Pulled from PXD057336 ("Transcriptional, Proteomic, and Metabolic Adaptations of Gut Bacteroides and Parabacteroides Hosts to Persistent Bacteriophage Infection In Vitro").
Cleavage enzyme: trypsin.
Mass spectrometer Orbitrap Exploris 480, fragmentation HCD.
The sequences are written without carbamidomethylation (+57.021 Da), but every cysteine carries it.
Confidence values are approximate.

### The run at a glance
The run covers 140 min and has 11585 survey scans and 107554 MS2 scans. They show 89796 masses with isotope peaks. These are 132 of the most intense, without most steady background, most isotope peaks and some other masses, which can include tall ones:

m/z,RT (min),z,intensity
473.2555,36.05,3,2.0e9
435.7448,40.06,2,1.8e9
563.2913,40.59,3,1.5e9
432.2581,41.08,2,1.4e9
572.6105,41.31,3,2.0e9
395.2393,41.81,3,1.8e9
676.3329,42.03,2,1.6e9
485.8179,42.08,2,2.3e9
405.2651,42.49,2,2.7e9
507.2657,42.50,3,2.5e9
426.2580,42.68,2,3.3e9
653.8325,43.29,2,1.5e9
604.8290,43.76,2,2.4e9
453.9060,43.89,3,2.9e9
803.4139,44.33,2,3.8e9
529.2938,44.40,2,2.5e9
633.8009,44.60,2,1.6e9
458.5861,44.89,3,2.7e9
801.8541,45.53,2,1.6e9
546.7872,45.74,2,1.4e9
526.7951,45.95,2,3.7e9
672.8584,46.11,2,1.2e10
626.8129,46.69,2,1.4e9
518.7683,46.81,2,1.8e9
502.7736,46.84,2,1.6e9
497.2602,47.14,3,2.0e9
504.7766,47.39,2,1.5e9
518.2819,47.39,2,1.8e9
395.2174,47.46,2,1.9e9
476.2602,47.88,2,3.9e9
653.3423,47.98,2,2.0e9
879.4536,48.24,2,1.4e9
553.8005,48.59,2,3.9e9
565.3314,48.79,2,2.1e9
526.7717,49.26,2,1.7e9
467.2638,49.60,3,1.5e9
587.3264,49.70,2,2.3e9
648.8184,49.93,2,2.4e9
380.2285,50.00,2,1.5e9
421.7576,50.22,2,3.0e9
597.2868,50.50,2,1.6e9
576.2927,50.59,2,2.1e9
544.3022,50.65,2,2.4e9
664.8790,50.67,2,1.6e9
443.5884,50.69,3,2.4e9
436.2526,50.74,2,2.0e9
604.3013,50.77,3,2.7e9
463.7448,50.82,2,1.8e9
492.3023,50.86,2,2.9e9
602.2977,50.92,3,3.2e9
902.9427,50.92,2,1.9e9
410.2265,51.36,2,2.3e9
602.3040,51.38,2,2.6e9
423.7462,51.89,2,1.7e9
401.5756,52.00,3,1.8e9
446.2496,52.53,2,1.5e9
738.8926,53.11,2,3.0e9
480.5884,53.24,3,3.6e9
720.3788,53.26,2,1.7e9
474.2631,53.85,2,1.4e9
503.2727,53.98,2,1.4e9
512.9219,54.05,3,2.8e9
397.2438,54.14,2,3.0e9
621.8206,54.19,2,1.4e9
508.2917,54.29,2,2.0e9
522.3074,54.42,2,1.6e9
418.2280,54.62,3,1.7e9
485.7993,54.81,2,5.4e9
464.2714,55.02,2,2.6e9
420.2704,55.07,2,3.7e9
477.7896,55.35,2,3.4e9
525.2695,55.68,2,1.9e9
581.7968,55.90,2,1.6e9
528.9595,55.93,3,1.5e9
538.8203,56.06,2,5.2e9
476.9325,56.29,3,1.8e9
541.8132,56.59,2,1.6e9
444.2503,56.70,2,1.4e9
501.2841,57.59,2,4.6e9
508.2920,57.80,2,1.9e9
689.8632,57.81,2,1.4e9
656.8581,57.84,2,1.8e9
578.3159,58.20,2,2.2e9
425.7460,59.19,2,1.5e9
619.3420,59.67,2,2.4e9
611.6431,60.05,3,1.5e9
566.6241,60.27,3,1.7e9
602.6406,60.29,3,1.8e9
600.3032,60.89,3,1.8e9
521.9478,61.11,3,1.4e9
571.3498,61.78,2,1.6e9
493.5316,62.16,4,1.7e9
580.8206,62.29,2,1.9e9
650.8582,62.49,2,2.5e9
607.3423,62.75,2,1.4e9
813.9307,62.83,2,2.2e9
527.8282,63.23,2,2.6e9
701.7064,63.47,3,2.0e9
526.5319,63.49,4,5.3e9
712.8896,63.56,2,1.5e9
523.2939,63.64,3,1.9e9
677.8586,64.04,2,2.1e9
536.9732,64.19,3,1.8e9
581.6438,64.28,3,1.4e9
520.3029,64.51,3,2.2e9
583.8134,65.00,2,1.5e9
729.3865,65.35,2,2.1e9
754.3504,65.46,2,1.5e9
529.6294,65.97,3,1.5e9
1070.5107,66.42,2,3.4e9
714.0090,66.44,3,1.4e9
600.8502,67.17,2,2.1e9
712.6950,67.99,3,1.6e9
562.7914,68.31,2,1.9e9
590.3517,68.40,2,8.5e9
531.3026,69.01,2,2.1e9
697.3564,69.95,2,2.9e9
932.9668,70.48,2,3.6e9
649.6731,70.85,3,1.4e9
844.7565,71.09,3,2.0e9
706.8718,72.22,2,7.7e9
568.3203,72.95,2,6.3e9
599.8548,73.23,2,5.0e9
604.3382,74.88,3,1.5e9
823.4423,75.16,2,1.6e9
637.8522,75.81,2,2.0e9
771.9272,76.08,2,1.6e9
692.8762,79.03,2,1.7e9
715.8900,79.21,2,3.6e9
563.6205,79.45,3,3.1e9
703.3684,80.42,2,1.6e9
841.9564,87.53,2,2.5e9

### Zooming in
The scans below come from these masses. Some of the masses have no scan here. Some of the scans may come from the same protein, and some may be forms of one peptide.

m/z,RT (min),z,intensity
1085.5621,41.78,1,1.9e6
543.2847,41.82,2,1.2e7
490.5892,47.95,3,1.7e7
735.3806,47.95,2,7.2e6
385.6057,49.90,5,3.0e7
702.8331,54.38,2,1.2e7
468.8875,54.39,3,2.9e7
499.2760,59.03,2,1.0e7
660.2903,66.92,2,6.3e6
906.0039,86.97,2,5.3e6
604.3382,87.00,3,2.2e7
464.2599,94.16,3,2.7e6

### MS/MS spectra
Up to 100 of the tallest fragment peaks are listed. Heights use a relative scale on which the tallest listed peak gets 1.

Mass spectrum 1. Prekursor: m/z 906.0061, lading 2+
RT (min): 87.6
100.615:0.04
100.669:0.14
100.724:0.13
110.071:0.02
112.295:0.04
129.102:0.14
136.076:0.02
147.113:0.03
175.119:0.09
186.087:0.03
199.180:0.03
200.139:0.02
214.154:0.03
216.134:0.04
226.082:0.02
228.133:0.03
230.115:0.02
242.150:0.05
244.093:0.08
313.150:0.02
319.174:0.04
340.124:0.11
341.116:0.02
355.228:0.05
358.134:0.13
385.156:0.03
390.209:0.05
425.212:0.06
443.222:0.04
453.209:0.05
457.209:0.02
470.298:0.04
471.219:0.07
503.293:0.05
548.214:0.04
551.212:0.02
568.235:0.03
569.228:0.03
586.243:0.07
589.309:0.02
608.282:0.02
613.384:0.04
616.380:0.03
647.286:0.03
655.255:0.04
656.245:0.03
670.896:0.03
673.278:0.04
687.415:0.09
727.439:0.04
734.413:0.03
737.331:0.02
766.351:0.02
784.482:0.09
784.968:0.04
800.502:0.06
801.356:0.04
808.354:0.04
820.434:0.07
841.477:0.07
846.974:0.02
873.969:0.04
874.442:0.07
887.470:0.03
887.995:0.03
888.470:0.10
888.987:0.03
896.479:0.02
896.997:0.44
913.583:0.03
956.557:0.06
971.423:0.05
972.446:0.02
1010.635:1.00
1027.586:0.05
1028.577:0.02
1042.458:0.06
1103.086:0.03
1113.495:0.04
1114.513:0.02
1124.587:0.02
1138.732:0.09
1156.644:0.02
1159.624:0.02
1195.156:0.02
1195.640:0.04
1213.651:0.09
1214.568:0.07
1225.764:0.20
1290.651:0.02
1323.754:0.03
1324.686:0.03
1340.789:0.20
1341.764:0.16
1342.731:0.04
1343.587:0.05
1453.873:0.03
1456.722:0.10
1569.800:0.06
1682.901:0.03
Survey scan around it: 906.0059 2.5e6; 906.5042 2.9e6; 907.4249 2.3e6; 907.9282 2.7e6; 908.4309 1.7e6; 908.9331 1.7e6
Marked peaks:
- y1, 175.12
- internal-NL-CO, 200.14
- internal-SK, 216.13
- b2-H2O, 226.08
- internal-NL, 228.13
- internal-LAG, 242.15
- b2, 244.09
- y3, 319.17
- b3-H2O, 340.12
- b3, 358.13
- y4, 390.21
- a4, 443.22
- b4-H2O, 453.21
- b4, 471.22
- y5, 503.29
- b5-H2O, 568.24
- b5, 586.24
- b11-H2O²⁺, 589.31
- y12²⁺, 613.38
- y6, 616.38
- y13²⁺, 670.90
- b6, 673.28
- y7, 687.42
- y14²⁺, 727.44
- y8, 800.50
- y16²⁺, 841.48
- precursor-H2O²⁺, 897.00
- y9, 913.58
- y10, 1010.64
- b10, 1124.59
- y11, 1138.73
- b11, 1195.64
- y12, 1225.76
- y13-NH3, 1323.75
- y13, 1340.79
- y14, 1453.87
Top hit: ENNLDSKPIIALLAGSR
How sure: firm, 99%
Not ruled out: none close

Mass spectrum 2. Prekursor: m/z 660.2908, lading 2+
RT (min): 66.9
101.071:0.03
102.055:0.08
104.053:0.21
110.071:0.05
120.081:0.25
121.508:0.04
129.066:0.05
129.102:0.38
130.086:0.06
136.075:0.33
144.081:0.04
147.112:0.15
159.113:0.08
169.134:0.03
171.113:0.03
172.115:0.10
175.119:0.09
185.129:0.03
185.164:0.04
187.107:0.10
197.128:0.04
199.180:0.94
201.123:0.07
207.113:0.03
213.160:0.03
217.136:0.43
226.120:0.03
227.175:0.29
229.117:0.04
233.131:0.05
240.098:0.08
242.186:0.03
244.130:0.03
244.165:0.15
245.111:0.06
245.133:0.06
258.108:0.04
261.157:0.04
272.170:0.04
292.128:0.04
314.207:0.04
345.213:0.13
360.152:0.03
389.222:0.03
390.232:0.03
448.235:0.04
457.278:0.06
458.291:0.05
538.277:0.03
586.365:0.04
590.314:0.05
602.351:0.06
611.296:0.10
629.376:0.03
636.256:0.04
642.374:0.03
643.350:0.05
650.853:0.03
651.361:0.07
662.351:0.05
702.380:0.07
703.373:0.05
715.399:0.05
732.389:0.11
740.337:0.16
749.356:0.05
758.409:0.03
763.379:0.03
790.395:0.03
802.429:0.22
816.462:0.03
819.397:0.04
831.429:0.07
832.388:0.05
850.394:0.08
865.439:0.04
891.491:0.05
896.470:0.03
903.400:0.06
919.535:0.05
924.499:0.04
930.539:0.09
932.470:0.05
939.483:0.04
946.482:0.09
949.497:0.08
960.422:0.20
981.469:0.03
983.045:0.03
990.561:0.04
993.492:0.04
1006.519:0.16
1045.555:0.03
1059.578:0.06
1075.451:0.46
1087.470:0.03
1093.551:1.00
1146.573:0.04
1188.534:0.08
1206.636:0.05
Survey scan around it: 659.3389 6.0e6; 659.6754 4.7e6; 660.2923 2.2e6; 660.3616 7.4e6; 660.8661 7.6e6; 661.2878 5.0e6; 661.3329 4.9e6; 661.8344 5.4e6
Marked peaks:
- imm. E, 102.06
- imm. M, 104.05
- imm. Y, 136.08
- y1, 175.12
- a2, 217.14
- b2, 245.13
- y4, 448.24
- y5, 611.30
- y6, 740.34
- y7, 903.40
- y8, 960.42
- y9, 1075.45
- y10, 1188.53
Top hit: MLDGYEYMAAR
How sure: firm, 99%
Not ruled out: none close
Apparently also in the isolation window: LISGFSEQITPK/2 at m/z 660.36, with y1 147.11, b2 227.18, y2 244.17, b3 314.21, y3 345.21, y6 715.40, y7 802.43, y8 949.50, y9 1006.52, y10 1093.55, y11 1206.64

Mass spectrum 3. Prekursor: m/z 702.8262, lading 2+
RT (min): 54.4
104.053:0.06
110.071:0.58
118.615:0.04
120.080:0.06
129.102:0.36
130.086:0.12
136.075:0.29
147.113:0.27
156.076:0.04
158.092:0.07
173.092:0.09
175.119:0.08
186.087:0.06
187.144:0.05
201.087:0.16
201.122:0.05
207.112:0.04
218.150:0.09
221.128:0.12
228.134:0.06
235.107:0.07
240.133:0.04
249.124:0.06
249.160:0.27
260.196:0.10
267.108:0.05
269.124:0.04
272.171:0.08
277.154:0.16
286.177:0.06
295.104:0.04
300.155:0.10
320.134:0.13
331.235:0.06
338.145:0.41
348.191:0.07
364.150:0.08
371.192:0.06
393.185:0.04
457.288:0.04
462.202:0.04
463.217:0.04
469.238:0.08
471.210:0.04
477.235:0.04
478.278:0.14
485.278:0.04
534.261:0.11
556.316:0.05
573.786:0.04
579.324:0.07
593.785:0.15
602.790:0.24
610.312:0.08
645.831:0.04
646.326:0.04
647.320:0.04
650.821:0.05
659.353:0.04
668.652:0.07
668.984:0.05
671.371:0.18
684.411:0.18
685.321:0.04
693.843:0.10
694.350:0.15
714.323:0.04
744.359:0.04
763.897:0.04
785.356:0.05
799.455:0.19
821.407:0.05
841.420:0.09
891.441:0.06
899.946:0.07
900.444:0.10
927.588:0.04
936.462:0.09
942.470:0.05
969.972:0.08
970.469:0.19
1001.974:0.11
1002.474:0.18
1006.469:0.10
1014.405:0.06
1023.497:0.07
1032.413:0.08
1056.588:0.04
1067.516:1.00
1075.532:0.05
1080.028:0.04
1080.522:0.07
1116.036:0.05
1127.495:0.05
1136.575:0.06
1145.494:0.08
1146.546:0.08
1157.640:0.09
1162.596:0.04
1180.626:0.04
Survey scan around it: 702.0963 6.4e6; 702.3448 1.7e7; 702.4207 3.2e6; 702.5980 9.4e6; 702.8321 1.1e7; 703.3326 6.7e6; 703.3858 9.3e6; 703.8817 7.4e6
Marked peaks:
- imm. H, 110.07
- imm. F, 120.08
- y1-NH3, 158.09
- a2, 173.09
- y1, 175.12
- b2, 201.09
- b3-H2O, 320.13
- b3, 338.15
- internal-TFD, 364.15
- y4, 478.28
- y9²⁺, 534.26
- y10-H2O²⁺, 593.79
- y10²⁺, 602.79
- y7, 841.42
- y8, 970.47
- y9, 1067.52
Top hit: AEHPETFDGFVR
How sure: good, 90%
Not ruled out: none close
Apparently also in the isolation window: TFTEKPELELAK/2 at m/z 703.38, with y1 147.11, y2 218.15, b2 249.12, y3 331.24, y7 799.46, y9 1056.59, b9 1075.53, y10 1157.64

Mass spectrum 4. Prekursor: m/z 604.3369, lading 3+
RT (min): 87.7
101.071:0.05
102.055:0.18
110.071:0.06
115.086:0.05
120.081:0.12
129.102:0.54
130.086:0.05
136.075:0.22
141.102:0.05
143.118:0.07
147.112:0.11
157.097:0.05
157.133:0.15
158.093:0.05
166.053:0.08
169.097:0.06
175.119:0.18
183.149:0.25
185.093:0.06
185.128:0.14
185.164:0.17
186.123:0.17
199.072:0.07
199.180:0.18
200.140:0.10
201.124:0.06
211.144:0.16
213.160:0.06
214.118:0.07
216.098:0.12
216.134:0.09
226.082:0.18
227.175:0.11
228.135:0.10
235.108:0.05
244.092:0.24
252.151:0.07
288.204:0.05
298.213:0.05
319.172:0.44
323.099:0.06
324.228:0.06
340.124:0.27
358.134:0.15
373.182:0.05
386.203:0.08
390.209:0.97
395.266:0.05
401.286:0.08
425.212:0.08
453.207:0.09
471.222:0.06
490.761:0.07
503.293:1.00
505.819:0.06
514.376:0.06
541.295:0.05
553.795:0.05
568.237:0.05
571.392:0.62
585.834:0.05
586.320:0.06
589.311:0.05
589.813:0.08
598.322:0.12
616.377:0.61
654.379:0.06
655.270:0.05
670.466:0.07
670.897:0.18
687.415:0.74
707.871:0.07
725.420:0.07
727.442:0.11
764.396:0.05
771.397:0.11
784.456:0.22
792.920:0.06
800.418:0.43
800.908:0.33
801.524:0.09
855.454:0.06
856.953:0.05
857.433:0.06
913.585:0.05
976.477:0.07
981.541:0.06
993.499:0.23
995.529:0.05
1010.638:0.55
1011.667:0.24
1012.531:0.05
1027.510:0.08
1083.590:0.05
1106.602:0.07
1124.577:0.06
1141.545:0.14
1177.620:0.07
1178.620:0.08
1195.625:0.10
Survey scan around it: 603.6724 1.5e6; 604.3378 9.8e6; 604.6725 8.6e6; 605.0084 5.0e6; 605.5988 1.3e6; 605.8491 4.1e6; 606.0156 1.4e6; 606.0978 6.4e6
The same neutral mass as scan 1, at another charge and at about the same time. The peaks in common include that scan's y4, y5, y6, y7, y9, y10, y13²⁺ and y14²⁺.
Marked peaks:
- a1, 102.06
- internal-IA-CO, 157.13
- y1-NH3, 158.09
- y1, 175.12
- internal-PI-CO, 183.15
- internal-IA, 185.13
- internal-II-CO, 199.18
- internal-NL-CO, 200.14
- internal-PI, 211.14
- a2, 216.10
- internal-SK, 216.13
- b2-H2O, 226.08
- internal-II, 227.18
- internal-NL, 228.14
- b2, 244.09
- y5²⁺, 252.15
- internal-IIA, 298.21
- y3, 319.17
- internal-PII, 324.23
- b3-H2O, 340.12
- b3, 358.13
- y4-NH3, 373.18
- y4, 390.21
- internal-PIIA, 395.27
- b4-H2O, 453.21
- b4, 471.22
- y5, 503.29
- y10²⁺, 505.82
- b10-H2O²⁺, 553.80
- b5-H2O, 568.24
- b11-H2O²⁺, 589.31
- b11-NH3²⁺, 589.81
- b11²⁺, 598.32
- y6, 616.38
- b6-H2O, 655.27
- y13²⁺, 670.90
- y7, 687.42
- y14²⁺, 727.44
- y15²⁺, 784.46
- y9, 913.59
- b9-H2O, 993.50
- y10, 1010.64
- b10-H2O, 1106.60
- b10, 1124.58
- b11-H2O, 1177.62
- b11-NH3, 1178.62
- b11, 1195.63
Top hit: ENNLDSKPIIALLAGSR
How sure: firm, 99%
Not ruled out: none close

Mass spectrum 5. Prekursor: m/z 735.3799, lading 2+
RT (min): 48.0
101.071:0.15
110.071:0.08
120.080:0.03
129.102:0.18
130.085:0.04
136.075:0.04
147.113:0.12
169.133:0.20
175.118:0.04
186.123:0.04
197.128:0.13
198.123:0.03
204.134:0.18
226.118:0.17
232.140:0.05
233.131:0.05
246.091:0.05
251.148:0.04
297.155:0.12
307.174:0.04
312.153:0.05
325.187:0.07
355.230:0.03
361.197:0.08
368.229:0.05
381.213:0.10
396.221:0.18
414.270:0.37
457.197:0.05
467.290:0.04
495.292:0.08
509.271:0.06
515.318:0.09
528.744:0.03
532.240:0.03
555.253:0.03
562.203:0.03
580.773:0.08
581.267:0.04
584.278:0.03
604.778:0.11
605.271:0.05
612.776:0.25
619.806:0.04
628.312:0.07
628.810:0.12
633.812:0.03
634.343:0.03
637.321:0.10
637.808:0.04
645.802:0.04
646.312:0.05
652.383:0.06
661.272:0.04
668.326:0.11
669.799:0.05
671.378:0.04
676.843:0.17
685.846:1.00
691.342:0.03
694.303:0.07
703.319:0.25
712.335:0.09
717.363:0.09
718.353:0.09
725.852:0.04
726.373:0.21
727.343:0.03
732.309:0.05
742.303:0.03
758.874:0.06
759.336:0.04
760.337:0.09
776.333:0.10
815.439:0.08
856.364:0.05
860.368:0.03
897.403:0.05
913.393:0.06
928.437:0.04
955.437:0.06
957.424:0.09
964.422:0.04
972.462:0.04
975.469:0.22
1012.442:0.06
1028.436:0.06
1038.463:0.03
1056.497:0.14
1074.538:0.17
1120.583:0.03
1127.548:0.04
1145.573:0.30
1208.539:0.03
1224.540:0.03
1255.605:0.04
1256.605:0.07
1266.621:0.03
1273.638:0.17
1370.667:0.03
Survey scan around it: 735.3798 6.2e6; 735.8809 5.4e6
Marked peaks:
- imm. Q, 101.07
- imm. H, 110.07
- y1-H2O, 129.10
- y1-NH3, 130.09
- imm. Y, 136.08
- y1, 147.11
- a2, 169.13
- y2-H2O, 186.12
- b2, 197.13
- internal-PQ-CO, 198.12
- y2, 204.13
- internal-PQ, 226.12
- internal-PQA, 297.16
- b3-H2O, 307.17
- b3, 325.19
- a4, 368.23
- b4, 396.22
- y4, 414.27
- b5, 495.29
- y5, 515.32
- b9²⁺, 528.74
- internal-CYHT, 562.20
- y11-H2O²⁺, 628.31
- y11-NH3²⁺, 628.81
- b11²⁺, 633.81
- y11²⁺, 637.32
- y6, 652.38
- y12-H2O²⁺, 676.84
- y12²⁺, 685.85
- precursor-H2O²⁺, 726.37
- y7, 815.44
- b8, 955.44
- y8, 975.47
- b9, 1056.50
- y9, 1074.54
- y10, 1145.57
- y11-NH3, 1256.61
- b11, 1266.62
- y11, 1273.64
Top hit: VPQAVCYHTPIGK
How sure: firm, 99%
Not ruled out: none close

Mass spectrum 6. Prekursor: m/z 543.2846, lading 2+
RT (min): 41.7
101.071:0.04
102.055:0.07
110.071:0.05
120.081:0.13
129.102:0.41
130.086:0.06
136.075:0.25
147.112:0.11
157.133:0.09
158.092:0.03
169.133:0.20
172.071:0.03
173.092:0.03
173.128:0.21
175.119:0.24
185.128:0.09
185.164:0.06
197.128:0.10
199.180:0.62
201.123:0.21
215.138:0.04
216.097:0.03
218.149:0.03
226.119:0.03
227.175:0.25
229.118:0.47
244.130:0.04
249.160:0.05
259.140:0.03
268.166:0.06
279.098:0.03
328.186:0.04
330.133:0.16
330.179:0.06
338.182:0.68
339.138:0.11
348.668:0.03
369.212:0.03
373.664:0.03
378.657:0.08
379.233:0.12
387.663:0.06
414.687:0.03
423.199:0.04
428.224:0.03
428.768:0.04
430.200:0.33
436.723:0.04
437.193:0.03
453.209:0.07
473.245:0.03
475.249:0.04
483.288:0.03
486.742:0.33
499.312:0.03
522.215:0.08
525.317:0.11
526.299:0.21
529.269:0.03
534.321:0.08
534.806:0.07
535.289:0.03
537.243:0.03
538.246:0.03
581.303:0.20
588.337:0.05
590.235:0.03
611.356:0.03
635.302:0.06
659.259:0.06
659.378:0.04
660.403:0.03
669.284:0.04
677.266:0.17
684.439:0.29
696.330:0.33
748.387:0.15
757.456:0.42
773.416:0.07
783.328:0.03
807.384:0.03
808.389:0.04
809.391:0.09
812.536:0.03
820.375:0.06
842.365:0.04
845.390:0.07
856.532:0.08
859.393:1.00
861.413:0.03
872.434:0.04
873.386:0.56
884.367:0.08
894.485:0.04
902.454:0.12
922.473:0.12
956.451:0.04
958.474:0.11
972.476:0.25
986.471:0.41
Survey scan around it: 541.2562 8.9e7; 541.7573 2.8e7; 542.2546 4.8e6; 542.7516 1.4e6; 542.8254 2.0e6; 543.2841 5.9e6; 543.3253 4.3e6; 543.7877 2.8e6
Marked peaks:
- imm. Y, 136.08
- y1-NH3, 158.09
- y1, 175.12
- a2, 199.18
- b2, 227.18
- y2, 338.18
- y5²⁺, 348.67
- y6²⁺, 430.20
- y3, 453.21
- y7²⁺, 486.74
- internal-YDKD, 522.22
- y4, 581.30
- y5, 696.33
- b6, 748.39
- y6-NH3, 842.37
- y6, 859.39
- y7, 972.48
Top hit: ILYDKDYR
How sure: firm, 99%
Not ruled out: none close
Apparently also in the isolation window: IAENAIQEAK/2 at m/z 543.79, with y1 147.11, b2 185.13, y2 218.15, y4 475.25, y5 588.34, y7 773.42, y8 902.45

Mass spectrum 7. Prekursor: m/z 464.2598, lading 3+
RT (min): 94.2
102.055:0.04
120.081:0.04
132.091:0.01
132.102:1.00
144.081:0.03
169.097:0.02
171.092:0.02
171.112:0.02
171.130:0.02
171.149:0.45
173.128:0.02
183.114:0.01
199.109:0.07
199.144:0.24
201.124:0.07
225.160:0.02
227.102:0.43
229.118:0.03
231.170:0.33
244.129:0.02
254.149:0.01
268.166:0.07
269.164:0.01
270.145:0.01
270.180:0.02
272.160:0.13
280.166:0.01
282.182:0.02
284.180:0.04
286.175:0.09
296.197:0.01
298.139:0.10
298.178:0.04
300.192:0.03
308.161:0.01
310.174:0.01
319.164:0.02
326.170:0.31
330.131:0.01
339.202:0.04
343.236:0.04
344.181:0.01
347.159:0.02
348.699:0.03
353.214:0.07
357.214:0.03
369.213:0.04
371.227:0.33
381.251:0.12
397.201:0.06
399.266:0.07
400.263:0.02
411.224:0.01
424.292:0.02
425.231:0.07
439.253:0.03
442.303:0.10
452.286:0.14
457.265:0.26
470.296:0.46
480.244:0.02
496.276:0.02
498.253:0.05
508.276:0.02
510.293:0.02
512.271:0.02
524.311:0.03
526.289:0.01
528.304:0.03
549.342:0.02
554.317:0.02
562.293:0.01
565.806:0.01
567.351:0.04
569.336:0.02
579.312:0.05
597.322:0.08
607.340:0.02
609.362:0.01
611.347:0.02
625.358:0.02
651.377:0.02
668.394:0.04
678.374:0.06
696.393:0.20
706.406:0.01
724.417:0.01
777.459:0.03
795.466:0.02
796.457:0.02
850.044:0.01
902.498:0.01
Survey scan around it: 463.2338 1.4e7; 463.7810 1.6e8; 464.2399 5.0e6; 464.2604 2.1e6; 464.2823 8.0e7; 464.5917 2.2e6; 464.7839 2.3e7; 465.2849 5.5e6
Marked peaks: none made
Top hit: none found
A peptide near this m/z would explain some peaks: VVSLAPEVL/2 at m/z 463.78, with y1 132.10, b2 199.14, y2 231.17, b3 286.18, y4 457.27, b5 470.30, y5 528.30, b6 567.35, b7 696.39, b8 795.47

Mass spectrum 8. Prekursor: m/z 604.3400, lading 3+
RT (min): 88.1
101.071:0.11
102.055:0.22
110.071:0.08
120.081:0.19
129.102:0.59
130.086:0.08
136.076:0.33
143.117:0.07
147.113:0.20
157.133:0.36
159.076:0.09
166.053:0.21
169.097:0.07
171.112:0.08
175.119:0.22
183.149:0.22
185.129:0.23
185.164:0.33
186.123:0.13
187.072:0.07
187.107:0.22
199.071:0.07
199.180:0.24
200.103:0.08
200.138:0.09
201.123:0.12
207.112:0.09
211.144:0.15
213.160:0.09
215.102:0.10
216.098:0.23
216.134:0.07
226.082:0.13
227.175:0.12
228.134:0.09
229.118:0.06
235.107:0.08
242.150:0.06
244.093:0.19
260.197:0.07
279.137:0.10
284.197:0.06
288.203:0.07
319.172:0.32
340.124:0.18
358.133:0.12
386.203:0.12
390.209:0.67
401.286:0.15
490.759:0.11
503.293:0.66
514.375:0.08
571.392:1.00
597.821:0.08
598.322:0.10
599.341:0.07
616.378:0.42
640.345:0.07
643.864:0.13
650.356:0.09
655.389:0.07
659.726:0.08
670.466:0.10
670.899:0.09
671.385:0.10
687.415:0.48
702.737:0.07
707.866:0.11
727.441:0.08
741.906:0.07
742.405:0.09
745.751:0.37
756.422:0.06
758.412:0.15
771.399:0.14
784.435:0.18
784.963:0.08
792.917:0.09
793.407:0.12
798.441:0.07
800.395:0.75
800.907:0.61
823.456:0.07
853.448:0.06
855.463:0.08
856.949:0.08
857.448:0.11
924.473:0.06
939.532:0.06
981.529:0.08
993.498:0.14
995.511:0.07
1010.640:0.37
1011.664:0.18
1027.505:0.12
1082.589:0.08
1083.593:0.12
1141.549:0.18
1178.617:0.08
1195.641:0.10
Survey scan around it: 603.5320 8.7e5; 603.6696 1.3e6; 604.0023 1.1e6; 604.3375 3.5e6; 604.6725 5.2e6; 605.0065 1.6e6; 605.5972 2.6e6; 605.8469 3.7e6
Same neutral mass as scan 1, at another charge and at about the same time. Shared peaks include scan 1's y3, y4, y5, y6, y7, y10, y13²⁺ and y14²⁺.
Marked peaks:
- a1, 102.06
- y1, 175.12
- a2, 216.10
- b2-H2O, 226.08
- internal-LAG, 242.15
- b2, 244.09
- y3, 319.17
- b3-H2O, 340.12
- b3, 358.13
- y4, 390.21
- y5, 503.29
- b11²⁺, 598.32
- y6, 616.38
- y13²⁺, 670.90
- y7, 687.42
- y14²⁺, 727.44
- b9-H2O, 993.50
- y10, 1010.64
- b11, 1195.64
Top hit: ENNLDSKPIIALLAGSR
How sure: good, 85%
Not ruled out: none close

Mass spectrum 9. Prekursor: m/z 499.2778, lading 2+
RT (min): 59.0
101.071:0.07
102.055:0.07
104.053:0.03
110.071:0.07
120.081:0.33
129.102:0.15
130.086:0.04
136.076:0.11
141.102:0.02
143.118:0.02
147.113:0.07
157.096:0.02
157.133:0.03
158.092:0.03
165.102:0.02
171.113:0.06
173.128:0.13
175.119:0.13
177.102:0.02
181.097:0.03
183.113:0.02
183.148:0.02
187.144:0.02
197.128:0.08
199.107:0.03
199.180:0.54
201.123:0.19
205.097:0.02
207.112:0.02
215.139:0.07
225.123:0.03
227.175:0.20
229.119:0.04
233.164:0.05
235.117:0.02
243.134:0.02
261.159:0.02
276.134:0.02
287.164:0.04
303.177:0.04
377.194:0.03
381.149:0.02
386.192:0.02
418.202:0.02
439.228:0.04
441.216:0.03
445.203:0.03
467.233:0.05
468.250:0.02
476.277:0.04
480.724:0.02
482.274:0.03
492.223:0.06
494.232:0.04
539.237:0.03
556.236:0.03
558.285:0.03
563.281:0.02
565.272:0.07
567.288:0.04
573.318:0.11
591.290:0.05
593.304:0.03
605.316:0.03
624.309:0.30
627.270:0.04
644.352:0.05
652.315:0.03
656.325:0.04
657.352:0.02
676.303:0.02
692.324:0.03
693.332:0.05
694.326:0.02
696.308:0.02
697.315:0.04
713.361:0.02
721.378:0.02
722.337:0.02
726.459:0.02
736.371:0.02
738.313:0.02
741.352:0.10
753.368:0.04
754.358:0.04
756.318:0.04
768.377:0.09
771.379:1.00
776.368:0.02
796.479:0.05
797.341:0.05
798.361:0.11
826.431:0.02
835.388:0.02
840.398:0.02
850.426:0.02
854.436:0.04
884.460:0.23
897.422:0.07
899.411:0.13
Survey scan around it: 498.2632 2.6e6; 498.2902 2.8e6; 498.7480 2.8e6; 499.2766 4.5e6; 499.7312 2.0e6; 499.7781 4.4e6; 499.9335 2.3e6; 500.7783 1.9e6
Marked peaks:
- imm. Q, 101.07
- imm. F, 120.08
- imm. Y, 136.08
- y1-NH3, 158.09
- y1, 175.12
- internal-FG-CO, 177.10
- a2, 199.18
- internal-FG, 205.10
- b2, 227.18
- internal-LF-CO, 233.16
- internal-LF, 261.16
- y6²⁺, 386.19
- y3, 439.23
- y4, 567.29
- y5, 624.31
- y6-H2O, 753.37
- y6-NH3, 754.36
- y6, 771.38
- y7, 884.46
Top hit: ILFGQTYR
How sure: firm, 99%
Not ruled out: none close
Apparently also in the isolation window: VRPDDSAIAPMIGR/3 at m/z 499.93, with y5 573.32, y6 644.35, b7 741.35, b8 854.44

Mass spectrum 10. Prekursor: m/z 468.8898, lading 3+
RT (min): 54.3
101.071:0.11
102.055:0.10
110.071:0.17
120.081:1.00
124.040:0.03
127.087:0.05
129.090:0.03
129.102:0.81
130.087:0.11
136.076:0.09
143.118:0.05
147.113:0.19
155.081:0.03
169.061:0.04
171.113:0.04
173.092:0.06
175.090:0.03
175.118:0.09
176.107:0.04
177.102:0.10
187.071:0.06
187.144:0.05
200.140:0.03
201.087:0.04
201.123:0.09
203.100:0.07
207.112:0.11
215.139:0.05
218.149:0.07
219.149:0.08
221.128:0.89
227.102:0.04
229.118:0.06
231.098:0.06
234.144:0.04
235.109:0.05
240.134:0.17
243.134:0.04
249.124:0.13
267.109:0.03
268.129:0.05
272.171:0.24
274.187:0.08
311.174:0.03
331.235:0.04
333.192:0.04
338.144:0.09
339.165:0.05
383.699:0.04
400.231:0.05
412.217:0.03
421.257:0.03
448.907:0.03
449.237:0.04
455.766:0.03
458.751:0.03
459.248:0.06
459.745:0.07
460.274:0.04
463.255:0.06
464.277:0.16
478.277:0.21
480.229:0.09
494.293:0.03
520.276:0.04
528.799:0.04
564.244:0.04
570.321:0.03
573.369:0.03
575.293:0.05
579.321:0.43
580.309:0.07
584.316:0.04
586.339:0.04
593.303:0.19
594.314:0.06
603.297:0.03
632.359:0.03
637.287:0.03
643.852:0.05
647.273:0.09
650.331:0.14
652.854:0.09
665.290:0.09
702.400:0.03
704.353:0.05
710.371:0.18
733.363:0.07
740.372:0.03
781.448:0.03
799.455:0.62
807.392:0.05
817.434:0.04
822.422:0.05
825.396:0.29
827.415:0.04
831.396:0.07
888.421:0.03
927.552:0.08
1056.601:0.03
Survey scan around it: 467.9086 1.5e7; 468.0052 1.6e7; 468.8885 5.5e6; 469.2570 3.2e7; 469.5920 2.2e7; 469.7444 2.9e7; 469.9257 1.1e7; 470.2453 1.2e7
The same neutral mass as scan 3, in a different charge state and at about the same time. The peaks in common include scan 3's b2, b3, y1 and y4.
Marked peaks:
- imm. E, 102.06
- imm. H, 110.07
- imm. F, 120.08
- a2, 173.09
- y1, 175.12
- b2, 201.09
- y2, 274.19
- b3, 338.14
- y3, 421.26
- y4, 478.28
- b5, 564.24
- y5-H2O, 575.29
- y5, 593.30
- b6-H2O, 647.27
- b6, 665.29
- y6, 740.37
Top hit: AEHPETFDGFVR
How sure: firm, 99%
Not ruled out: none close
Apparently also in the isolation window: TFTEKPELELAK/3 at m/z 469.26, with y1 147.11, y2 218.15, b2 249.12, y3 331.24, y4 460.27, y6 702.40, y7 799.46, y8 927.55

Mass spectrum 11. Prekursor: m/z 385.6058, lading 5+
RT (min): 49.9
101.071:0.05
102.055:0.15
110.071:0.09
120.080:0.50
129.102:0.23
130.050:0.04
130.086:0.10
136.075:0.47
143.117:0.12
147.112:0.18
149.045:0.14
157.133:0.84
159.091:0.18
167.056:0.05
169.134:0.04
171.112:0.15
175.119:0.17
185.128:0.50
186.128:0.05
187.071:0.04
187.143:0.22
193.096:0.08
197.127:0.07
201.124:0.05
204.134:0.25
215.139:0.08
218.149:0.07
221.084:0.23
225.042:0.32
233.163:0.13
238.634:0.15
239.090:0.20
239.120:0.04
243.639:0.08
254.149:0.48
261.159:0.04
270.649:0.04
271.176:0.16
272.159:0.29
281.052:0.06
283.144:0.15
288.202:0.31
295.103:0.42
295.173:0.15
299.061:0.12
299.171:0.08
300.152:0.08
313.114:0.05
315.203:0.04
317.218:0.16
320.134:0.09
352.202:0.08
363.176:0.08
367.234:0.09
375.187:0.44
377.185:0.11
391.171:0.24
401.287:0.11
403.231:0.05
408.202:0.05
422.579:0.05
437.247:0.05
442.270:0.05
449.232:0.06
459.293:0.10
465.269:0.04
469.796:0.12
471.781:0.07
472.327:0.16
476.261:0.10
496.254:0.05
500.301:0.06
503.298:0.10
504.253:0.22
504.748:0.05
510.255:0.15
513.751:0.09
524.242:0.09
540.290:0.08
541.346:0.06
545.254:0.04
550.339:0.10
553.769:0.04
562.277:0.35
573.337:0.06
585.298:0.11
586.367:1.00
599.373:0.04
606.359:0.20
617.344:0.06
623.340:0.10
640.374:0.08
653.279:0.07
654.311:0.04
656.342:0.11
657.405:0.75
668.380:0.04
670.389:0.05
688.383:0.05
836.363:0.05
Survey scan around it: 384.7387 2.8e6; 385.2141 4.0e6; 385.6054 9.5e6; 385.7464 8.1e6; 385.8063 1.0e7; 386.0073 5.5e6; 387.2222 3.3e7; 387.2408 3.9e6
Marked peaks: none made
Top hit: unassigned
A peptide near this m/z would explain some peaks: IANALLR/2 at m/z 385.75, with y1 175.12, b2 185.13, y2 288.20, b3 299.17, y3 401.29, y4 472.33, y5 586.37, y6 657.41

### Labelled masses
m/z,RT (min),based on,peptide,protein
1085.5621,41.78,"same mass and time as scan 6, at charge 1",ILYDKDYR,lpxB
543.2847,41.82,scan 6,ILYDKDYR,lpxB
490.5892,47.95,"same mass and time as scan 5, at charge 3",VPQAVCYHTPIGK,lpxB
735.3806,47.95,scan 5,VPQAVCYHTPIGK,lpxB
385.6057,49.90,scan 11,unknown,-
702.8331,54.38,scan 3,AEHPETFDGFVR,lpxB
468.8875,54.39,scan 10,AEHPETFDGFVR,lpxB
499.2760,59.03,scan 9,ILFGQTYR,lpxB
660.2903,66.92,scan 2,MLDGYEYMAAR,lpxB
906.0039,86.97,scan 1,ENNLDSKPIIALLAGSR,lpxB
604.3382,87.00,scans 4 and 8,ENNLDSKPIIALLAGSR,lpxB
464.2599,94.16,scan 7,unknown,-

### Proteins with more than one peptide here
- Scans 1, 2, 3, 4, 5, 6, 8, 9 and 10: 6 peptides of Lipid-A-disaccharide synthase (lpxB, A0AAQ0RRR3, Bacteroides intestinalis). These scans cover residues 173-201, 248-255, 279-291, 338-345 and 348-358 of its 378 residues.